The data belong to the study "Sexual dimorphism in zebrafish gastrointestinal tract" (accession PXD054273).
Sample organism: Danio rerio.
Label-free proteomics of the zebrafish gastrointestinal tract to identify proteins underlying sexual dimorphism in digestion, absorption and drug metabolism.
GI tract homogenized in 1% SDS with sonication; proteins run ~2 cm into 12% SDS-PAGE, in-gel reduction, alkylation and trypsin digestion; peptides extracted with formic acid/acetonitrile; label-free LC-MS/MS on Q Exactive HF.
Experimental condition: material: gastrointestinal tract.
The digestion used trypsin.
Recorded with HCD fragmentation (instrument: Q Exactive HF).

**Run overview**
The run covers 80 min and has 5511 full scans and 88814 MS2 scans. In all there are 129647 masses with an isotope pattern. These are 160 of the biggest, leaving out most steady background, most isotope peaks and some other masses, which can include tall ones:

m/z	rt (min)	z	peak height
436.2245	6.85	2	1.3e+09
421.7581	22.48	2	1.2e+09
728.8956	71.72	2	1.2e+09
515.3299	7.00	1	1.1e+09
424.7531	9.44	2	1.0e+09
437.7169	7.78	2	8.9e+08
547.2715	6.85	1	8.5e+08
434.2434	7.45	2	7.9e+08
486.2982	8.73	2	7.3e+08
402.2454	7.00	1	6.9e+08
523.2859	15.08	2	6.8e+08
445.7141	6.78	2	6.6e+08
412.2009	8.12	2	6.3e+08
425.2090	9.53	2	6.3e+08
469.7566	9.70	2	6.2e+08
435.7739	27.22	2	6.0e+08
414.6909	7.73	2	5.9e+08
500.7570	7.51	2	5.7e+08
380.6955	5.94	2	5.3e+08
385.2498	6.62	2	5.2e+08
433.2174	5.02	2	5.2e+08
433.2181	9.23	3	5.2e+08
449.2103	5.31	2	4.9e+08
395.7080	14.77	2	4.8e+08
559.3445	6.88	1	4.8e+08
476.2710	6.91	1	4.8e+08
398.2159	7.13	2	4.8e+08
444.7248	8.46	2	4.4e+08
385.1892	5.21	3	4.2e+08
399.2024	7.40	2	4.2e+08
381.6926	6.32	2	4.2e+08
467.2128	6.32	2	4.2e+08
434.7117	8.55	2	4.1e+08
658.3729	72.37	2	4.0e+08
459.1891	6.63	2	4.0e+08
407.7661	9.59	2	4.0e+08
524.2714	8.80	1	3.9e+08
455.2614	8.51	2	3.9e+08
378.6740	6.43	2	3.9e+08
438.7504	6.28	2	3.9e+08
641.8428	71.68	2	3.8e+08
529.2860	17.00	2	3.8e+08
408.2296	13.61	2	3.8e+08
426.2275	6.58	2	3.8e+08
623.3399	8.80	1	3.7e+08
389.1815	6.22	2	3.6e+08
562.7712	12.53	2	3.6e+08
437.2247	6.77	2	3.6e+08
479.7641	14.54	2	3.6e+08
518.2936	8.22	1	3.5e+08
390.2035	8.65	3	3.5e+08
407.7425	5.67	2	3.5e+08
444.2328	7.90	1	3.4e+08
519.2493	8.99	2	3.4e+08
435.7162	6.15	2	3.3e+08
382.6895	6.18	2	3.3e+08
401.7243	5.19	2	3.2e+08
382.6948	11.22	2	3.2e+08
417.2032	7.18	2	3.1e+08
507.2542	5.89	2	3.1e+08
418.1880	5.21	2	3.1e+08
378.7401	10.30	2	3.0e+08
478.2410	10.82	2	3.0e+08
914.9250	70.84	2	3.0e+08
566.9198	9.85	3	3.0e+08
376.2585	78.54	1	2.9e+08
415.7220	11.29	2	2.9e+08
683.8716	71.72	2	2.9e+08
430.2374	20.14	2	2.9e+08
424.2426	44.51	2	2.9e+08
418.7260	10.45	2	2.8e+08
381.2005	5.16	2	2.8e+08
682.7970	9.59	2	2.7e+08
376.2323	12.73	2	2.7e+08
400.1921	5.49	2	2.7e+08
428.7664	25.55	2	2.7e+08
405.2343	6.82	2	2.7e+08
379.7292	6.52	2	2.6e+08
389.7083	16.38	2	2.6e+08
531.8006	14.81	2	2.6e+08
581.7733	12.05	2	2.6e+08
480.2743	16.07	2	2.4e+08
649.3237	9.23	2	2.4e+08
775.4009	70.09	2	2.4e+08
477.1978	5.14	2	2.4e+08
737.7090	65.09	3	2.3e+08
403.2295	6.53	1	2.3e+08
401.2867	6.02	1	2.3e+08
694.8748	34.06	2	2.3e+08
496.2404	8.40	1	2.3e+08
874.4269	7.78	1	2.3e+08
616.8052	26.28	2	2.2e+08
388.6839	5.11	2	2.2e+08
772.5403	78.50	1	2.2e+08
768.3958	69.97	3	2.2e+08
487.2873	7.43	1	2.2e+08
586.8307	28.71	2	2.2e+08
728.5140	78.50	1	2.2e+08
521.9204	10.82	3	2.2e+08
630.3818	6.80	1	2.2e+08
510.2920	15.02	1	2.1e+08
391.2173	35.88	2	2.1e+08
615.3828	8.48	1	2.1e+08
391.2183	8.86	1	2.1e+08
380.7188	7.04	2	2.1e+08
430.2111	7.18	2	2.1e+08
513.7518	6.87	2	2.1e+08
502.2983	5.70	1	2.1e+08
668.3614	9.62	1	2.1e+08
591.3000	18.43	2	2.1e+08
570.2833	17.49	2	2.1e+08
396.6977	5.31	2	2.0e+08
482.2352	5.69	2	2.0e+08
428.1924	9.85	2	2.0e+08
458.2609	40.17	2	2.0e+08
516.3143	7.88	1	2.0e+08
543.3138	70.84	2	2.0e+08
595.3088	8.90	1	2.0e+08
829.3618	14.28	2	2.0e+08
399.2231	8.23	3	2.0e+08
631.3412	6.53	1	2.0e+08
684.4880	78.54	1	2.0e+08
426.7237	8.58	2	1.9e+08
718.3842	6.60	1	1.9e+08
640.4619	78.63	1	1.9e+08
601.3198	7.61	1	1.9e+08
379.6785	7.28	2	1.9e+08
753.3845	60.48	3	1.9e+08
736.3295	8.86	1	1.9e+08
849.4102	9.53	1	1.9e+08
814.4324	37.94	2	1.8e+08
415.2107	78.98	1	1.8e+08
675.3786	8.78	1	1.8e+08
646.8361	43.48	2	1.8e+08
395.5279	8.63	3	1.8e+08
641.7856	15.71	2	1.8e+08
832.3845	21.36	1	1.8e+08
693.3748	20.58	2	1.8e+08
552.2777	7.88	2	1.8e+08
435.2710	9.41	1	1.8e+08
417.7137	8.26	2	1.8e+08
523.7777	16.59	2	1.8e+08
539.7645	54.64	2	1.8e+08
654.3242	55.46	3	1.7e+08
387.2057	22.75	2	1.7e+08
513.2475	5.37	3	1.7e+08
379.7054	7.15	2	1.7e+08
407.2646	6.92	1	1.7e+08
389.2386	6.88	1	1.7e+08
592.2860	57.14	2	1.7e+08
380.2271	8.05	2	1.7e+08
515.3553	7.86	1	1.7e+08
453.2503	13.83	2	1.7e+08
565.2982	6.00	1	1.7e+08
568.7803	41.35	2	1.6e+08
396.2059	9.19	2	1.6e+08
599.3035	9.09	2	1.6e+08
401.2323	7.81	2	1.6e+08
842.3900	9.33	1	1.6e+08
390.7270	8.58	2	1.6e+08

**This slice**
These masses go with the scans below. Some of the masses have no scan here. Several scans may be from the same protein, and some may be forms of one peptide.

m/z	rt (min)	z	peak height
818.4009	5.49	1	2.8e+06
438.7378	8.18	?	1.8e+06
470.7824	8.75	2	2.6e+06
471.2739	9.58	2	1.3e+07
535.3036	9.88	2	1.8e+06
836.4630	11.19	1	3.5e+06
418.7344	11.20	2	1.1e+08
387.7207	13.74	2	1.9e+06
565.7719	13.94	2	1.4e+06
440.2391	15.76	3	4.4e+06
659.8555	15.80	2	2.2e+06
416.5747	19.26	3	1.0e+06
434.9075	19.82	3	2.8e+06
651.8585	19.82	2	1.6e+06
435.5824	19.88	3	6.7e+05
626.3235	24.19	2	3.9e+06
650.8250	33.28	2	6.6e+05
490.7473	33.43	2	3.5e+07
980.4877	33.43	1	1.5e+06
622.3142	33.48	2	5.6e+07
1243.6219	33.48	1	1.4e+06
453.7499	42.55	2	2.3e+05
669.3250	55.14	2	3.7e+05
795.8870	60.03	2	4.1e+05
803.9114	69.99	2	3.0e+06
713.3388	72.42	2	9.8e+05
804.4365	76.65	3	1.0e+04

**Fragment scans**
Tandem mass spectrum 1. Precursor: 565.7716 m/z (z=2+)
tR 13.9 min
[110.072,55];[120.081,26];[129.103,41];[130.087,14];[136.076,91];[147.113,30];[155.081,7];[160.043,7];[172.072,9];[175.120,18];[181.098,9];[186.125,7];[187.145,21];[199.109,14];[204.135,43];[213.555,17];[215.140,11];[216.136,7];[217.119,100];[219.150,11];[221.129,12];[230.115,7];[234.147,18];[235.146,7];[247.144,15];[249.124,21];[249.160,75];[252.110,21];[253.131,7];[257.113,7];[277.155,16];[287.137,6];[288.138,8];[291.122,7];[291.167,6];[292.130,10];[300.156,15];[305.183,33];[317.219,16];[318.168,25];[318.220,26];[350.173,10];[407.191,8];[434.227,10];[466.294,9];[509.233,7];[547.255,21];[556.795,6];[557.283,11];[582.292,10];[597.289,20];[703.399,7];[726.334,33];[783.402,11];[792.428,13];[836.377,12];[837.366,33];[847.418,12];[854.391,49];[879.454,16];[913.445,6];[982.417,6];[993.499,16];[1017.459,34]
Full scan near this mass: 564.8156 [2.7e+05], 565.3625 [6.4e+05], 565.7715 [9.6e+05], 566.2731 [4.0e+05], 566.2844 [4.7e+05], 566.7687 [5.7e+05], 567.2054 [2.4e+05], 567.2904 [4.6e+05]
Likeliest peptide: IYQEYETGK
Chance of being right: 99%
Alternative assignments: none
Source protein: Glutathione S-transferase (gstp1.2, Q9DDU5)
What each peak is:
ion	m/z
y1-18	129.103
y1-17	130.087
imm(Y)	136.076
y1	147.113
y2-18	186.125
y2	204.135
a2	249.160
b2	277.155
y3	305.183
y4	434.227
y8^2+	509.233
y5	597.289
y6	726.334
y7-18	836.377
y7-17	837.366
y7	854.391
y8	1017.459

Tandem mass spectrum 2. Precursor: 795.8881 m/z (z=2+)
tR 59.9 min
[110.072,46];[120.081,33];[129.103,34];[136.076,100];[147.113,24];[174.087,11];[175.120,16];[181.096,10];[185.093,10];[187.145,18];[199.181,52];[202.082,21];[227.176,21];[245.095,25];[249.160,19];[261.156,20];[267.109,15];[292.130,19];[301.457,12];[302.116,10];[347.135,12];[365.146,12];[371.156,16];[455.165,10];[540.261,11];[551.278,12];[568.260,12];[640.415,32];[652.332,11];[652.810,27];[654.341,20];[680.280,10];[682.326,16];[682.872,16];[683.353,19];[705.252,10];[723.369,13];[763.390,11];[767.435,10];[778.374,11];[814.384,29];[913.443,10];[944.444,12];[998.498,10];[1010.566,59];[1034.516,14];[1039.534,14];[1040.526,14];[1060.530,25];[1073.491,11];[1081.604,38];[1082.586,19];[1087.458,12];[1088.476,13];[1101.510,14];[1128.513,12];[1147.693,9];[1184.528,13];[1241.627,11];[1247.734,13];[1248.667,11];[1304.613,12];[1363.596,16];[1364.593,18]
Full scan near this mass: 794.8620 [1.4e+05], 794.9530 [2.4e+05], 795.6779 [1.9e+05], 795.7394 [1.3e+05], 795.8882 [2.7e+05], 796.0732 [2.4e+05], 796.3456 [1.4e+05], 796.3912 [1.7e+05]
Likeliest peptide: LIYQEYETGKEAF
Chance of being right: 75%
Alternative assignments: none of these (prob. 25%)
Source protein: Glutathione S-transferase (gstp1.2, Q9DDU5), if the peptide is right
What each peak is:
ion	m/z
imm(F)	120.081
imm(Y)	136.076
a2	199.181
b2	227.176
y5	551.278
y6	652.332
y8	944.444
y9	1073.491
y10-17	1184.528
y11	1364.593

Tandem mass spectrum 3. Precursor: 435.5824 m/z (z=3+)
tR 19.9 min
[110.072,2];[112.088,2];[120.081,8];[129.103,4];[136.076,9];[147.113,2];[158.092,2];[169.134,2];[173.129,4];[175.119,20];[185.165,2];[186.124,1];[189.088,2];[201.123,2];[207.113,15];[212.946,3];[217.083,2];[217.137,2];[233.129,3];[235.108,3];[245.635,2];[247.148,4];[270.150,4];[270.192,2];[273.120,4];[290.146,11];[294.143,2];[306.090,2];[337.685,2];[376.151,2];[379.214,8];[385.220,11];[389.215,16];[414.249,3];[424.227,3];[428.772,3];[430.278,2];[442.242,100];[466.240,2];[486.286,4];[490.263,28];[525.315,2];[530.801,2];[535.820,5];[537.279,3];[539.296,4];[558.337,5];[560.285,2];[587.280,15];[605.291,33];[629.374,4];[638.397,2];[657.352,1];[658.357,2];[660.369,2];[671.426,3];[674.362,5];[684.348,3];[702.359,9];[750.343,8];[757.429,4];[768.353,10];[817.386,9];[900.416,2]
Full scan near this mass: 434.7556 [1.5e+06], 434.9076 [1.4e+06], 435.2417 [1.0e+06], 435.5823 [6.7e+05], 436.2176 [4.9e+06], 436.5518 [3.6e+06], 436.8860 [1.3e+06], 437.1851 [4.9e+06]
Likeliest peptide: SFVDK(cam)ISARPK
Chance of being right: 35%
Alternative assignments: none of these (prob. 65%)
Source protein: Glutathione S-transferase (gstp1.2, Q9DDU5), if the peptide is right
What each peak is:
ion	m/z
imm(R-17)	112.088
imm(F)	120.081
y1-18	129.103
y1	147.113
a2	207.113
b2	235.108
y7^2+	428.772
y8^2+	486.286
y9^2+	535.820
y5	558.337
y6	671.426

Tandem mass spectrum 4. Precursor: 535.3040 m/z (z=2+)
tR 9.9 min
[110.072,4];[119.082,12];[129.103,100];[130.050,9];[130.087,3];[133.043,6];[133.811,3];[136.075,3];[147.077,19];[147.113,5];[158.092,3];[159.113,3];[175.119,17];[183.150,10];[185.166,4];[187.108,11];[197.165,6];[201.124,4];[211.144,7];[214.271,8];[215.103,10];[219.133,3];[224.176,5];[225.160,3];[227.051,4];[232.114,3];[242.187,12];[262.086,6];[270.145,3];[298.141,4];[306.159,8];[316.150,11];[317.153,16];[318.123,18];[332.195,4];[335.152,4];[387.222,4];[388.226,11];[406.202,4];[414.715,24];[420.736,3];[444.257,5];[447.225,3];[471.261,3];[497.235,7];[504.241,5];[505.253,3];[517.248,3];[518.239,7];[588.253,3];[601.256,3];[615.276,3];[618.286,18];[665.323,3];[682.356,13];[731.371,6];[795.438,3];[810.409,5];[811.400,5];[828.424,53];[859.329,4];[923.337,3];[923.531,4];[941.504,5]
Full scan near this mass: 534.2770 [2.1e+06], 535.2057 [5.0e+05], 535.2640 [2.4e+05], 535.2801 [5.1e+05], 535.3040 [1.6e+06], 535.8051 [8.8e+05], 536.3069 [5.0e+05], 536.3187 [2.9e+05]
Likeliest peptide: KLPINGN(deam)GKQ
Chance of being right: 90%
Alternative assignments: none
Source protein: Glutathione S-transferase (gstp1.2, Q9DDU5)
What each peak is:
ion	m/z
y1-17	130.050
y1	147.077
b2-18	224.176
b2-17	225.160
b2	242.187
y3	332.195
y8-17^2+	406.202
y8^2+	414.715
y4	447.225
y9^2+	471.261
internal-PINGN(deam)	497.235
y5	504.241
y6-17	601.256
y6	618.286
y7	731.371
b8	795.438
y8-17	811.400
y8	828.424
b9	923.531
y9	941.504

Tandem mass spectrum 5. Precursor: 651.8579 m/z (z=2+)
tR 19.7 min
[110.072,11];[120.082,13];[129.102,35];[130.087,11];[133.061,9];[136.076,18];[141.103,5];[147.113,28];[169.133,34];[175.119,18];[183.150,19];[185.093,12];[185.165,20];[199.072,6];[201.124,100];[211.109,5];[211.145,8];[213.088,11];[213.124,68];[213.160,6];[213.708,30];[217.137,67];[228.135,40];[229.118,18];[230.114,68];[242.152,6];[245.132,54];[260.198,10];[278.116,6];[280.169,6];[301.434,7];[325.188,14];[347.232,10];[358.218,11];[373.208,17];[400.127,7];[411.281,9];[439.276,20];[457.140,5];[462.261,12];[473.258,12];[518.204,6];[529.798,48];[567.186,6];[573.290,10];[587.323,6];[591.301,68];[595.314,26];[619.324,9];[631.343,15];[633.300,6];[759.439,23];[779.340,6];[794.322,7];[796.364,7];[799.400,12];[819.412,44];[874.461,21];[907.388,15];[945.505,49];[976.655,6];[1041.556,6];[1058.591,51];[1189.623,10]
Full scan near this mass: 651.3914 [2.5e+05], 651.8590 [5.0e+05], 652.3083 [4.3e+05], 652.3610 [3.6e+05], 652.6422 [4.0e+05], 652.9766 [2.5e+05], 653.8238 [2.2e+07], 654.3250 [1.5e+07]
Likeliest peptide: IMLADKDQQLK
Chance of being right: 99%
Alternative assignments: none
Source protein: Glutathione S-transferase (gstp1.2, Q9DDU5)
What each peak is:
ion	m/z
y1-18	129.102
y1-17	130.087
y1	147.113
a2	217.137
b2	245.132
y2	260.198
b3	358.218
y8^2+	473.258
y9^2+	529.798
y10^2+	595.314
y5	631.343
y6	759.439
y7	874.461
y8	945.505
y9-17	1041.556
y9	1058.591
y10	1189.623

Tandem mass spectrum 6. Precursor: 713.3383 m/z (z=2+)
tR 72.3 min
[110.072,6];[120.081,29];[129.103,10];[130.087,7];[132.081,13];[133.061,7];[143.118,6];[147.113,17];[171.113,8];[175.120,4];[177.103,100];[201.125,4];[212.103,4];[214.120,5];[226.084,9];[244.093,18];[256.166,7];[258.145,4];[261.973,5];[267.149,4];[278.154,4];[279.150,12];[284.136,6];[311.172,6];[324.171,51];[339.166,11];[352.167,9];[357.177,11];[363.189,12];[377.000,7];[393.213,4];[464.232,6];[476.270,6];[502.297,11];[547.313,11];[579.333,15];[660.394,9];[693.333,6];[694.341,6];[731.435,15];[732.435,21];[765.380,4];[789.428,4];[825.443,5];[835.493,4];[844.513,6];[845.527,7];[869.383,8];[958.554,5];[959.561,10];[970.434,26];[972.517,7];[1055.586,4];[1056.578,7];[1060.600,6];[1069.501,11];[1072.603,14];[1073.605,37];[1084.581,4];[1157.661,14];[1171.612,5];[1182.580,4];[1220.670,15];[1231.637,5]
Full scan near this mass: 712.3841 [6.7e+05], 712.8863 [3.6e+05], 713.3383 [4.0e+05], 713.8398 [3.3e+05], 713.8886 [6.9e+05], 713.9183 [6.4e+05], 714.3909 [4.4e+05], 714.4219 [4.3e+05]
Likeliest peptide: ENLVTFEEWMK
Chance of being right: 99%
Alternative assignments: none
Source protein: Glutathione S-transferase (gstp1.2, Q9DDU5)
What each peak is:
ion	m/z
imm(F)	120.081
y1-18	129.103
y1-17	130.087
y1	147.113
b2-18	226.084
b2	244.093
y2	278.154
b3-18	339.166
b3	357.177
y3	464.232
y6	869.383
y7	970.434
y8	1069.501
y9	1182.580

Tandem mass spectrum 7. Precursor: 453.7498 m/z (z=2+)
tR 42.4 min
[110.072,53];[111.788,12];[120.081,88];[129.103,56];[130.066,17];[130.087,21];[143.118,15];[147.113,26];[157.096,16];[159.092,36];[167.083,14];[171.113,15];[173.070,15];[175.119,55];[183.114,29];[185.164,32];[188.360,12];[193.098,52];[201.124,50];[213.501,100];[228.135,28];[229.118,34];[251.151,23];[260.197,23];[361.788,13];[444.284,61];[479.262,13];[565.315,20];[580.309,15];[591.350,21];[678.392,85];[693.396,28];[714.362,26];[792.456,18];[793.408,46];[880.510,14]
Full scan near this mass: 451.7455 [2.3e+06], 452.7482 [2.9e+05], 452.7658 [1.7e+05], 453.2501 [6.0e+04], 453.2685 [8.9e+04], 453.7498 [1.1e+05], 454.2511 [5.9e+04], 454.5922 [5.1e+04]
Likeliest peptide: LDSFPSLK
Chance of being right: 99%
Alternative assignments: none
Source protein: Glutathione S-transferase (gstp1.2, Q9DDU5)
What each peak is:
ion	m/z
imm(F)	120.081
y1-18	129.103
y1-17	130.087
y1	147.113
a2	201.124
b2	229.118
y2	260.197
y4	444.284
y5	591.350
y7	793.408

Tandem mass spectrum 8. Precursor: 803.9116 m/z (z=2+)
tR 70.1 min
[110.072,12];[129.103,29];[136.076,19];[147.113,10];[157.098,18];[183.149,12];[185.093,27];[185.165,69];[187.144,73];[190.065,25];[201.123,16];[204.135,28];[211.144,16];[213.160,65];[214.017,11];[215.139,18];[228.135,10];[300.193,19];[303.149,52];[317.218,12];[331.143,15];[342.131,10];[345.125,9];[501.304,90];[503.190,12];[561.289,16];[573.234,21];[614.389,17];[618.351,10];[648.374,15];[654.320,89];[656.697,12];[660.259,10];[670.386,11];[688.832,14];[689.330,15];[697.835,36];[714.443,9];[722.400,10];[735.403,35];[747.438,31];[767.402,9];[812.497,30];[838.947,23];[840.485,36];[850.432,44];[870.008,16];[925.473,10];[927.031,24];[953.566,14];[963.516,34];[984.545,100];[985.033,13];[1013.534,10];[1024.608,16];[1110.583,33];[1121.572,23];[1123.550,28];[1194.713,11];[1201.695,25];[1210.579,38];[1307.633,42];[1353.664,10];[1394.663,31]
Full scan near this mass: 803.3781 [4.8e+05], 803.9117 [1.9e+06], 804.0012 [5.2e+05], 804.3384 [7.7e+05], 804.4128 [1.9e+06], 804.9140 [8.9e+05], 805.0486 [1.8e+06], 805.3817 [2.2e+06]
Likeliest peptide: no peptide assigned

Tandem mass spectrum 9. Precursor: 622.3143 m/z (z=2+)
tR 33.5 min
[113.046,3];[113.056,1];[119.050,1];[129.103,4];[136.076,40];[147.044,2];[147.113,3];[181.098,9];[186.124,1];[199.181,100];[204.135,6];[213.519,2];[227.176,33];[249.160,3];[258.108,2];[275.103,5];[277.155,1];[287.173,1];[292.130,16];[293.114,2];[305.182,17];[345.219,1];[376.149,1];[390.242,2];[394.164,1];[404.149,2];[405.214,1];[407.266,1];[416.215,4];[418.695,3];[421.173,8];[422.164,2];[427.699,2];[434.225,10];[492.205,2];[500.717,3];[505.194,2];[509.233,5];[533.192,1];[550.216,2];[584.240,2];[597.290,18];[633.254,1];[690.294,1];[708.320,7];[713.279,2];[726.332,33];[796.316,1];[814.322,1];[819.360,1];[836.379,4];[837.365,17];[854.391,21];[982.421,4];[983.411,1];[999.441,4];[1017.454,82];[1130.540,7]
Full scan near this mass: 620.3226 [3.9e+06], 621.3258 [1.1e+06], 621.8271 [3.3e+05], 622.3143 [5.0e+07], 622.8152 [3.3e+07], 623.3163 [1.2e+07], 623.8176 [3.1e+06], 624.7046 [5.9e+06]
Compared with scan 1, the neutral mass is about 113.09 Da heavier. Recurring here: scan 1's y2, y3, y4, y5, y6, y7, y8 and y8^2+. Shifted by that mass: scan 1's b2 to 390.242 (b3 here).
Likeliest peptide: LIYQEYETGK
Chance of being right: 99%
Alternative assignments: none
Source protein: Glutathione S-transferase (gstp1.2, Q9DDU5)
What each peak is:
ion	m/z
y1-18	129.103
imm(Y)	136.076
y1	147.113
y2-18	186.124
a2	199.181
y2	204.135
b2	227.176
internal-IY-28	249.160
internal-QE	258.108
internal-EY-18	275.103
internal-IY	277.155
y3-18	287.173
internal-YQ	292.130
internal-EY	293.114
y3	305.182
internal-YET-18	376.149
b3	390.242
internal-YET	394.164
internal-IYQ	405.214
y4-18	416.215
y7-18^2+	418.695
internal-YQE	421.173
y7^2+	427.699
y4	434.225
y8-17^2+	500.717
y8^2+	509.233
internal-QEYE	550.216
internal-YQEY	584.240
y5	597.290
y6-18	708.320
y6	726.332
y7-18	836.379
y7-17	837.365
y7	854.391
y8-18	999.441
y8	1017.454
y9	1130.540

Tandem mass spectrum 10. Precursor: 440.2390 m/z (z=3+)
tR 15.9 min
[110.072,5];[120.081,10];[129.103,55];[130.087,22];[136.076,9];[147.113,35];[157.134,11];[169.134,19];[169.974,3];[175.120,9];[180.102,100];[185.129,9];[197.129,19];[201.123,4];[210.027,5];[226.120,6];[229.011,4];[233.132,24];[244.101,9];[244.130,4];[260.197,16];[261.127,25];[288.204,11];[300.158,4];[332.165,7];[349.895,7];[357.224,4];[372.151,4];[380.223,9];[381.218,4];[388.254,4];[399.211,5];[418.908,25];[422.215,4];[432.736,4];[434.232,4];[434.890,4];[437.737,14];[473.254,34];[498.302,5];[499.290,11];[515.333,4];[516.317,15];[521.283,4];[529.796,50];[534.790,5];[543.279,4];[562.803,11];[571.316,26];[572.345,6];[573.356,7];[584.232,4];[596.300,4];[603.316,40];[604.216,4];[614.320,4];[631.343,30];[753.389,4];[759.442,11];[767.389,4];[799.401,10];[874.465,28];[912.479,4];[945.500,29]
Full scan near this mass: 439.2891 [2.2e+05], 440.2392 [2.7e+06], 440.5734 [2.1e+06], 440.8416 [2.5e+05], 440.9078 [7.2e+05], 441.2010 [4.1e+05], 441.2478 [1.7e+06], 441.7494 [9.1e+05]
Relative to scan 5, the neutral mass is about 15.99 Da heavier. Shared peaks include that scan's y1, y2, y5, y6, y7, y8, y8^2+ and y9^2+. Moved by the same mass, divided by the ion's charge: that scan's b2 to 261.127, y10^2+ to 603.316.
Likeliest peptide: IM(ox)LADKDQQLK
Chance of being right: 99%
Alternative assignments: none
Source protein: Glutathione S-transferase (gstp1.2, Q9DDU5)
What each peak is:
ion	m/z
y1-18	129.103
y1-17	130.087
y1	147.113
internal-LA-28	157.134
internal-LA	185.129
b2-64	197.129
a2	233.132
internal-DK	244.130
y2	260.197
b2	261.127
internal-LAD	300.158
internal-M(ox)LA	332.165
internal-DQQ	372.151
y6^2+	380.223
y3	388.254
precursor-64^3+	418.908
precursor-18^3+	434.232
y7^2+	437.737
y8^2+	473.254
y4-18	498.302
y4-17	499.290
y4	516.317
y9-17^2+	521.283
y9^2+	529.796
y10-64^2+	571.316
y10^2+	603.316
y5-17	614.320
y5	631.343
y6	759.442
y7	874.465
y8	945.500

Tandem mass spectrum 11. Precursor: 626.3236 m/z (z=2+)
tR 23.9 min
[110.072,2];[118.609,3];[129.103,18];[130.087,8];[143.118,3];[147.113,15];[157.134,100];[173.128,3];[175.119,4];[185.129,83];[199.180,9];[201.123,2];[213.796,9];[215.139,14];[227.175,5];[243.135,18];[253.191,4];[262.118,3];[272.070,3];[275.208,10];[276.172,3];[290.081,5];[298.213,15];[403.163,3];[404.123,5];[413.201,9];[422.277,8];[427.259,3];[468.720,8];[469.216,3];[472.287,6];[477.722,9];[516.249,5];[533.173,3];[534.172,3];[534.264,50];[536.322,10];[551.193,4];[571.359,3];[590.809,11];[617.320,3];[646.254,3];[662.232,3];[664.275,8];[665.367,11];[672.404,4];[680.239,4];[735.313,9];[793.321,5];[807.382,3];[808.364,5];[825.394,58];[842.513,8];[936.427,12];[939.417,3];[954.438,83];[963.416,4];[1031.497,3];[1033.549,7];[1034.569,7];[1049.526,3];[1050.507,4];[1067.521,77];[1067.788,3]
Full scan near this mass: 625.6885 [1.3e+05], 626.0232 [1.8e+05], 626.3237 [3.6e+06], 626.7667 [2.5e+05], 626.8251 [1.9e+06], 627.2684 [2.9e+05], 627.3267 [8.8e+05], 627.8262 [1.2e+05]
Likeliest peptide: ALLEC(cam)ENFKK
Chance of being right: 99%
Alternative assignments: none
Source protein: Glutathione S-transferase (gstp1.2, Q9DDU5)
What each peak is:
ion	m/z
y1-18	129.103
y1-17	130.087
y1	147.113
a2	157.134
b2	185.129
internal-LL-28	199.180
internal-LE-28	215.139
internal-LL	227.175
internal-LE	243.135
internal-NF	262.118
internal-EC(cam)-18	272.070
y2	275.208
internal-FK	276.172
internal-EC(cam)	290.081
b3	298.213
internal-LEC(cam)	403.163
internal-C(cam)EN	404.123
y6^2+	413.201
y3	422.277
b4	427.259
y7-18^2+	468.720
y7^2+	477.722
internal-LLEC(cam)	516.249
y8^2+	534.264
y4	536.322
internal-C(cam)ENF	551.193
y9^2+	590.809
precursor-18^2+	617.320
y5	665.367
y6-18	807.382
y6-17	808.364
y6	825.394
y7-18	936.427
y7	954.438
y8	1067.521

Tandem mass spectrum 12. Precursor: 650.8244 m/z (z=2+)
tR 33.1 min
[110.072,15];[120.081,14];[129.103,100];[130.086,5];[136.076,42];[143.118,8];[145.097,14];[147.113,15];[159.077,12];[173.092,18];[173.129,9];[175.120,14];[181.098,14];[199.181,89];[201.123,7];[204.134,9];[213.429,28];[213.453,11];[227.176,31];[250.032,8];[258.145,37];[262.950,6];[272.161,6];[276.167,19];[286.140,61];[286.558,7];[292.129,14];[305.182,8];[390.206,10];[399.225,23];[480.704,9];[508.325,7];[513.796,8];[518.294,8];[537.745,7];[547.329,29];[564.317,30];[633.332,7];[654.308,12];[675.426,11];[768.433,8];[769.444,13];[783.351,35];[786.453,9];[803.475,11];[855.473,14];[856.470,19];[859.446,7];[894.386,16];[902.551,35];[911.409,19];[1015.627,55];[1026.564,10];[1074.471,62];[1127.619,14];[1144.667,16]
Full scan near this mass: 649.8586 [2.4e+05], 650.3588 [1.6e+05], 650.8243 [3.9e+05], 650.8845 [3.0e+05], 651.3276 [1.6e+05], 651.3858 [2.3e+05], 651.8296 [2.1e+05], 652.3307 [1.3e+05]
Against scan 9, the neutral mass is about 57.02 Da heavier. Shared peaks include scan 9's b2, y1, y2 and y3. Moved by the same mass, divided by the ion's charge: scan 9's y5 to 654.308, y6 to 783.351, y7 to 911.409, y8 to 1074.471, y8^2+ to 537.745.
Likeliest peptide: LIYQEYE(cam)TGK
Chance of being right: 70%
Alternative assignments: none of these (prob. 30%)
Source protein: Glutathione S-transferase (gstp1.2, Q9DDU5), if the peptide is right
What each peak is:
ion	m/z
y1-18	129.103
y1-17	130.086
imm(Y)	136.076
y1	147.113
a2	199.181
y2	204.134
b2	227.176
y3	305.182
b4	518.294
y8^2+	537.745
y5	654.308
y6	783.351
y7-17	894.386
y7	911.409
y8	1074.471

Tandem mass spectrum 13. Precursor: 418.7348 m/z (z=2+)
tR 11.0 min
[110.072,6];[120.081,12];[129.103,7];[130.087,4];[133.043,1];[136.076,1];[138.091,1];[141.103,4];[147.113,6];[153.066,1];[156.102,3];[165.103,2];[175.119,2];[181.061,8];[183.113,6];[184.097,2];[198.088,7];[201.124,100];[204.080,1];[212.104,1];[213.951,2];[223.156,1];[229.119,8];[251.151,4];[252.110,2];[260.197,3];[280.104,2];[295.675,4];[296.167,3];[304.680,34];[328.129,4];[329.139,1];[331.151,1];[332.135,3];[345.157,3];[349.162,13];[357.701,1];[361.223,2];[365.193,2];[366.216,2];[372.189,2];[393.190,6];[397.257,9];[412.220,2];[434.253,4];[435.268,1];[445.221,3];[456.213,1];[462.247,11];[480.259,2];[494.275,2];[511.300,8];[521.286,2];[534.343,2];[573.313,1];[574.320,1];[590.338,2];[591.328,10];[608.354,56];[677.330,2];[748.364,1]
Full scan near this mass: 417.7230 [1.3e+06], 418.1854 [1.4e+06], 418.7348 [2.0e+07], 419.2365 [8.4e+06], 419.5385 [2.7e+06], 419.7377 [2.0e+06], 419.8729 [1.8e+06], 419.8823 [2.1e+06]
Likeliest peptide: DLPNHLK
Chance of being right: 99%
Alternative assignments: none
Source protein: Glutathione S-transferase (gstp1.2, Q9DDU5)
What each peak is:
ion	m/z
imm(H)	110.072
y1-18	129.103
y1-17	130.087
y1	147.113
a2	201.124
internal-PN	212.104
internal-HL-28	223.156
b2	229.119
internal-HL	251.151
internal-NH	252.110
y2	260.197
y5-17^2+	296.167
y5^2+	304.680
internal-PNH	349.162
y6^2+	361.223
internal-NHL	365.193
y3	397.257
internal-LPNH	462.247
y4-17	494.275
y4	511.300
y5-17	591.328
y5	608.354

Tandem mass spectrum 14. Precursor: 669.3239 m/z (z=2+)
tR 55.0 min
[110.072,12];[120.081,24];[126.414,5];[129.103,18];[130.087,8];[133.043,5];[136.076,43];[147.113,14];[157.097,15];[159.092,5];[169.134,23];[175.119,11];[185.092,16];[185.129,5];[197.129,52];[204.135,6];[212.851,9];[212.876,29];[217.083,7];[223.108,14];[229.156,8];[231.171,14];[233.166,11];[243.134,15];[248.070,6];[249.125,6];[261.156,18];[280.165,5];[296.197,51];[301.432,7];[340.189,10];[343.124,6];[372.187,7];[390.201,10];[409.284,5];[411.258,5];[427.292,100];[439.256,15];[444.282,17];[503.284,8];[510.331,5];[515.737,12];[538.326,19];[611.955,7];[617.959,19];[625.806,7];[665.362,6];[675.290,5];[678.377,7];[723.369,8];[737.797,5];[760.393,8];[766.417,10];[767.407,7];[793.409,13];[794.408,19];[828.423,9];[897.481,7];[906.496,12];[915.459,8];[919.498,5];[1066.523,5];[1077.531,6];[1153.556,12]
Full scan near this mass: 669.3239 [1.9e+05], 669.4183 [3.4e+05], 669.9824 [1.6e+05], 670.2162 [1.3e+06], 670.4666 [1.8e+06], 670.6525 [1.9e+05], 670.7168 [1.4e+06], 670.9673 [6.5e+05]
Relative to scan 7, the neutral mass is about 431.15 Da heavier. The peaks in common include scan 7's y1, y4 and y7.
Likeliest peptide: SPSC(cam)LDSFPSLK
Chance of being right: 99%
Alternative assignments: none
Source protein: Glutathione S-transferase (gstp1.2, Q9DDU5)
What each peak is:
ion	m/z
imm(F)	120.081
y1-18	129.103
y1-17	130.087
imm(C(cam))	133.043
y1	147.113
a2	157.097
b2	185.092
y4	444.282
y11^2+	625.806
y6	678.377
y7	793.409
y8	906.496
y9	1066.523
y10	1153.556

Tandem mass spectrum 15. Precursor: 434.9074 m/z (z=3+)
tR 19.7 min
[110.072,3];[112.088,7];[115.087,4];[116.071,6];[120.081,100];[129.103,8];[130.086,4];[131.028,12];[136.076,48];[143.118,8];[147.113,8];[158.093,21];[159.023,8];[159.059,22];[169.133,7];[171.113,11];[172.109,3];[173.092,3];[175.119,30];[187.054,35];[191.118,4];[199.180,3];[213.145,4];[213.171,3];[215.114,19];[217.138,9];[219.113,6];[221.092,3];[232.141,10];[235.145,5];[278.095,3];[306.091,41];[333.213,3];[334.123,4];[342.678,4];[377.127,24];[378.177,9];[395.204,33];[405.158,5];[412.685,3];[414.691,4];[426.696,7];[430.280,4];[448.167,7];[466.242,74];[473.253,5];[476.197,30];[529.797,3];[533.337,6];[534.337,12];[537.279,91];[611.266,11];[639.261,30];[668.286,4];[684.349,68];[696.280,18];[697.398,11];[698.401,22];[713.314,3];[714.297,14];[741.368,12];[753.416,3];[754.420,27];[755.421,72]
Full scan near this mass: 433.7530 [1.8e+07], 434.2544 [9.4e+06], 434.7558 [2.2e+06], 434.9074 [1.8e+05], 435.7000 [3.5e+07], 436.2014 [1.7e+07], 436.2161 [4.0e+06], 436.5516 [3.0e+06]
Same neutral mass as scan 5, at another charge and at about the same time. Recurring here: that scan's y1, y8^2+ and y9^2+.
Likeliest peptide: IMLADKDQQLK
Chance of being right: 90%
Alternative assignments: none
Source protein: Glutathione S-transferase (gstp1.2, Q9DDU5)
What each peak is:
ion	m/z
y1-18	129.103
y1-17	130.086
y1	147.113
a2	217.138
y8^2+	473.253
y9^2+	529.797

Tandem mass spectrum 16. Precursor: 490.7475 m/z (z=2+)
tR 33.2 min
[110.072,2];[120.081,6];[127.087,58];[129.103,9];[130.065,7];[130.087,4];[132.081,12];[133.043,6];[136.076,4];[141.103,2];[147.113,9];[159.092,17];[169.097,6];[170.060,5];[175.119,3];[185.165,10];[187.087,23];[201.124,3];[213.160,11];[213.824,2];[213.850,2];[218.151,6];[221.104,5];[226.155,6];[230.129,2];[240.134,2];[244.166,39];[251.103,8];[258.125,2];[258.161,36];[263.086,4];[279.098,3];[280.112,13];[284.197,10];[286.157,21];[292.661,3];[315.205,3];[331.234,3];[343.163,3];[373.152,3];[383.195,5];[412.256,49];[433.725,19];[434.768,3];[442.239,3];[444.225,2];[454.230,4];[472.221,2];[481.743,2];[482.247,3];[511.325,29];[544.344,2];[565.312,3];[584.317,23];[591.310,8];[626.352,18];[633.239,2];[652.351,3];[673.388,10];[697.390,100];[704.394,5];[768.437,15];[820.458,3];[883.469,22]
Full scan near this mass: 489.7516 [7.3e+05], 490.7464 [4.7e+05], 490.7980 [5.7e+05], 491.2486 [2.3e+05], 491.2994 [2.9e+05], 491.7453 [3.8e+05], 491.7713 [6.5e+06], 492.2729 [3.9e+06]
Likeliest peptide: C(cam)FENVLAK
Chance of being right: 90%
Alternative assignments: none
Source protein: Glutathione S-transferase (gstp1.2, Q9DDU5)
What each peak is:
ion	m/z
imm(F)	120.081
y1-18	129.103
y1-17	130.087
a1	133.043
y1	147.113
y2-17	201.124
y2	218.151
a2	280.112
y3	331.234
precursor-18^2+	481.743
y5	544.344
b5-17	633.239
y6	673.388
y7	820.458

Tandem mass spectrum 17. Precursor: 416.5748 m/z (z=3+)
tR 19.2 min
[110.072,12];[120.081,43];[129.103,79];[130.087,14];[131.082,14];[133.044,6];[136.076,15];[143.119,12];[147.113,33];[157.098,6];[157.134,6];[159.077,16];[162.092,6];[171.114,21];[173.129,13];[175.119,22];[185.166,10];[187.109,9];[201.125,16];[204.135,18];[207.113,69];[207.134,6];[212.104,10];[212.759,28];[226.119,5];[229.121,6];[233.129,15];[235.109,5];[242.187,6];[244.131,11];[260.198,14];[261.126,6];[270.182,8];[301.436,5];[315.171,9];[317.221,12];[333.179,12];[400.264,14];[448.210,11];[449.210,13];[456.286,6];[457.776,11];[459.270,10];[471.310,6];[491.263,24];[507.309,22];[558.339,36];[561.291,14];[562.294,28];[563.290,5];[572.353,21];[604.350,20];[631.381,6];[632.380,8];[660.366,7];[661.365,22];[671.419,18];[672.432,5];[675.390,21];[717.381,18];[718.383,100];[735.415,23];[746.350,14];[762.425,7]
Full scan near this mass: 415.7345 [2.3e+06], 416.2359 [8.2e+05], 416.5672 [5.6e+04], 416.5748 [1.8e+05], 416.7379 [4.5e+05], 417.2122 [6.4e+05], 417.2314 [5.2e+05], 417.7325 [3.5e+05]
Likeliest peptide: SFVDKISARPK
Chance of being right: 99%
Alternative assignments: none
Source protein: Glutathione S-transferase (gstp1.2, Q9DDU5)
What each peak is:
ion	m/z
imm(F)	120.081
y1-18	129.103
y1-17	130.087
y1	147.113
a2	207.113
b2	235.109
y3	400.264
b4	449.210
internal-VDKI	456.286
y8^2+	457.776
y4	471.310
y9^2+	507.309
y5	558.339
y6	671.419
Likely also present: ASALAC(cam)LK (2+, m/z 417.23): b2 159.077, y2 260.198, y4 491.263, y5 604.350, y6 675.390, y7 762.425

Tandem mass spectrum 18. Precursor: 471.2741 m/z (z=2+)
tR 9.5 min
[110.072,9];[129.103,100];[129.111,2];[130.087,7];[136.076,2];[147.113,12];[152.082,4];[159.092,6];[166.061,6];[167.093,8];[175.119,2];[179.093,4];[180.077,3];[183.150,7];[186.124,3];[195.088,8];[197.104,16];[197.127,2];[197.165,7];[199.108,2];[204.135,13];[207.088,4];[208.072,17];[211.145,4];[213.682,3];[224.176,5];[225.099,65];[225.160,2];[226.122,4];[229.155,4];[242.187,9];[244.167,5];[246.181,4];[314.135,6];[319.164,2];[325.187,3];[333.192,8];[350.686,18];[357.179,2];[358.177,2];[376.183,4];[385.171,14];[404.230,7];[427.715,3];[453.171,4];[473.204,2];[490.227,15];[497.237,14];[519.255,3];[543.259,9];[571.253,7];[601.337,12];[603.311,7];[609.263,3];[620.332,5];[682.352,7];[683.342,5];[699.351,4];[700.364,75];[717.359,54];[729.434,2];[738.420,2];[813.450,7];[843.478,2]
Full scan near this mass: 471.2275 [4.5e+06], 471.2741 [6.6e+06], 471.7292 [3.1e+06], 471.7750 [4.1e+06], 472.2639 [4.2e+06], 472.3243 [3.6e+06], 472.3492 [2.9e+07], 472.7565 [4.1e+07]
Relative to scan 4, this peptide measures about 128.06 Da lighter. Recurring here: scan 4's b2. Shifted by that mass: that scan's y3 to 204.135 (y2 here), y4 to 319.164 (y3 here), y5 to 376.183 (y4 here), y6 to 490.227 (y5 here), y7 to 603.311 (y6 here).
Likeliest peptide: KLPINGN(deam)GK
Chance of being right: 98%
Alternative assignments: none
Source protein: Glutathione S-transferase (gstp1.2, Q9DDU5)
What each peak is:
ion	m/z
y1-18	129.103
y1-17	130.087
y1	147.113
y2-18	186.124
y2	204.135
b2-18	224.176
b2-17	225.160
b2	242.187
y3	319.164
internal-PIN	325.187
y7^2+	350.686
y4	376.183
y5-17	473.204
y5	490.227
internal-PINGN(deam)	497.237
y6	603.311
y7-17	683.342
y7	700.364
b7	738.420
y8	813.450

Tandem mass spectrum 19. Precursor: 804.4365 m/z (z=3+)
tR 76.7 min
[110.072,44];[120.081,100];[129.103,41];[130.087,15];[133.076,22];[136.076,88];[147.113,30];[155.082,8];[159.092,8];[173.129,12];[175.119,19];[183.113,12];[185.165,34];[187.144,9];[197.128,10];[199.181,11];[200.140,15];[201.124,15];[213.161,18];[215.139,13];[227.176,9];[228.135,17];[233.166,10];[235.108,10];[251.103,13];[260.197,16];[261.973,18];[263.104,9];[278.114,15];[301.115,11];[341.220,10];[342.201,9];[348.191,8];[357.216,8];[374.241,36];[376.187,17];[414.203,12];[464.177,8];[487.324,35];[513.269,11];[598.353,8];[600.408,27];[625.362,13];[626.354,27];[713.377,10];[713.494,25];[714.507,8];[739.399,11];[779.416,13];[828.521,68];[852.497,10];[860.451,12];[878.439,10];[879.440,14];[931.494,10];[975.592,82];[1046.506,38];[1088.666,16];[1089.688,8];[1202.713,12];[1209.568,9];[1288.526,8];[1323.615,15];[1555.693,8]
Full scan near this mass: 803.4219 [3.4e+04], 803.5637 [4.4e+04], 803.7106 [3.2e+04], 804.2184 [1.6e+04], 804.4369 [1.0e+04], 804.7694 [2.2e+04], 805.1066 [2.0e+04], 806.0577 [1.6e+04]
Likeliest peptide: LVGDQISFADYNLFDLLLNLK
Chance of being right: 99%
Alternative assignments: none
Source protein: Glutathione S-transferase (gstp1.2, Q9DDU5)
What each peak is:
ion	m/z
imm(F)	120.081
y1-18	129.103
y1-17	130.087
imm(Y)	136.076
y1	147.113
internal-IS-28	173.129
internal-IS-18	183.113
a2	185.165
internal-LL-28	199.181
internal-NL-28	200.140
internal-IS	201.124
b2	213.161
internal-LL	227.176
internal-NL	228.135
internal-SF	235.108
y2	260.197
internal-FD	263.104
internal-YN	278.114
internal-GDQ	301.115
internal-LLN	341.220
internal-DLL	342.201
internal-ISF	348.191
y3-17	357.216
y3	374.241
internal-LFD	376.187
internal-ADYN	464.177
y4	487.324
b5	513.269
a6	598.353
y5	600.408
b6	626.354
b7	713.377
y6	713.494
y7	828.521
b8	860.451
b9	931.494
y8	975.592
b10	1046.506
y9	1088.666
y10	1202.713
b11	1209.568
b12	1323.615

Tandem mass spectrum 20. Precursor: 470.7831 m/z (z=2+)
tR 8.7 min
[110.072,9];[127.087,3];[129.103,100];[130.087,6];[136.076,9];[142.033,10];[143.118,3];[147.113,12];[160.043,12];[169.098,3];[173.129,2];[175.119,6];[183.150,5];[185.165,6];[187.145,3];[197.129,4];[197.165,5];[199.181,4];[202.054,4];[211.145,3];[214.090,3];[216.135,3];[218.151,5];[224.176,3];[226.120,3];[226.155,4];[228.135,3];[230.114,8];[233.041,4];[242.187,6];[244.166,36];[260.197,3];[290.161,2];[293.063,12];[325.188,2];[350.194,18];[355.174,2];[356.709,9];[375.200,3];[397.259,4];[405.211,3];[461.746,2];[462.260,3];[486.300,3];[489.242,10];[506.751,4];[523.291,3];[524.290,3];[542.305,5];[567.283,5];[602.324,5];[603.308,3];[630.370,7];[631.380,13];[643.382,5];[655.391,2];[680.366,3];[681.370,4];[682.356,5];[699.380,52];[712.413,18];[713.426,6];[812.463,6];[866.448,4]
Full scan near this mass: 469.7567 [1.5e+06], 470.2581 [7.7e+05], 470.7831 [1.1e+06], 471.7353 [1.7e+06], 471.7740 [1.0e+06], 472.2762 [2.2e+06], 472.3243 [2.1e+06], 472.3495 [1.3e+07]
Against scan 18, this peptide measures about 0.98 Da lighter. Shared peaks include scan 18's b2 and y1. Moved by the same mass, divided by the ion's charge: that scan's y4 to 375.200, y5 to 489.242, y6 to 602.324, y7 to 699.380, y7^2+ to 350.194.
Likeliest peptide: KLPINGNGK
Chance of being right: 99%
Alternative assignments: none
Source protein: Glutathione S-transferase (gstp1.2, Q9DDU5)
What each peak is:
ion	m/z
y1-18	129.103
y1-17	130.087
y1	147.113
b4-17^2+	218.151
b2-18	224.176
b2	242.187
internal-PIN	325.188
y7^2+	350.194
y4	375.200
y5	489.242
y6	602.324
y7-17	682.356
y7	699.380
y8	812.463

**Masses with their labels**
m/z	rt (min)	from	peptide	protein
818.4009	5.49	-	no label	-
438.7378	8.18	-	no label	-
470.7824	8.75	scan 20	KLPINGNGK	gstp1.2
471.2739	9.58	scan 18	KLPINGN(deam)GK	gstp1.2
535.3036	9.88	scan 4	KLPINGN(deam)GKQ	gstp1.2
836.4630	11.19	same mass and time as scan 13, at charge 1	DLPNHLK	gstp1.2
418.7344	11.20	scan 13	DLPNHLK	gstp1.2
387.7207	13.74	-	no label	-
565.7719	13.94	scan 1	IYQEYETGK	gstp1.2
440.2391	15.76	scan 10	IM(ox)LADKDQQLK	gstp1.2
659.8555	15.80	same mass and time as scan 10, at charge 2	IM(ox)LADKDQQLK	gstp1.2
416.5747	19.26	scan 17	SFVDKISARPK	gstp1.2
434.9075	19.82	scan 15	IMLADKDQQLK	gstp1.2
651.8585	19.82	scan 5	IMLADKDQQLK	gstp1.2
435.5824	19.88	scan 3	SFVDK(cam)ISARPK (only a guess)	gstp1.2, if the peptide is right
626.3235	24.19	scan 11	ALLEC(cam)ENFKK	gstp1.2
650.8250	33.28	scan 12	LIYQEYE(cam)TGK (uncertain)	gstp1.2, if the peptide is right
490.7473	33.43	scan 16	C(cam)FENVLAK	gstp1.2
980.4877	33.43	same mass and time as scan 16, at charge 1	C(cam)FENVLAK	gstp1.2
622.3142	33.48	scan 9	LIYQEYETGK	gstp1.2
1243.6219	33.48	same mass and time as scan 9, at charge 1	LIYQEYETGK	gstp1.2
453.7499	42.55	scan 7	LDSFPSLK	gstp1.2
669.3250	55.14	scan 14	SPSC(cam)LDSFPSLK	gstp1.2
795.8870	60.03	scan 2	LIYQEYETGKEAF (uncertain)	gstp1.2, if the peptide is right
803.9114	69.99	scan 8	no label	-
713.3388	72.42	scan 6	ENLVTFEEWMK	gstp1.2
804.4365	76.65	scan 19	LVGDQISFADYNLFDLLLNLK	gstp1.2

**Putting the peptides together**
- Scans 1, 4, 5, 6, 7, 9, 10, 11, 13, 14, 15, 16, 17, 18, 19 and 20: 13 peptides of Glutathione S-transferase (gstp1.2, Q9DDU5). These scans cover residues 20-41, 107-116, 122-136, 142-162, 165-187 and 190-208 of its 208 residues. Scans 2, 3 and 12 may belong here too.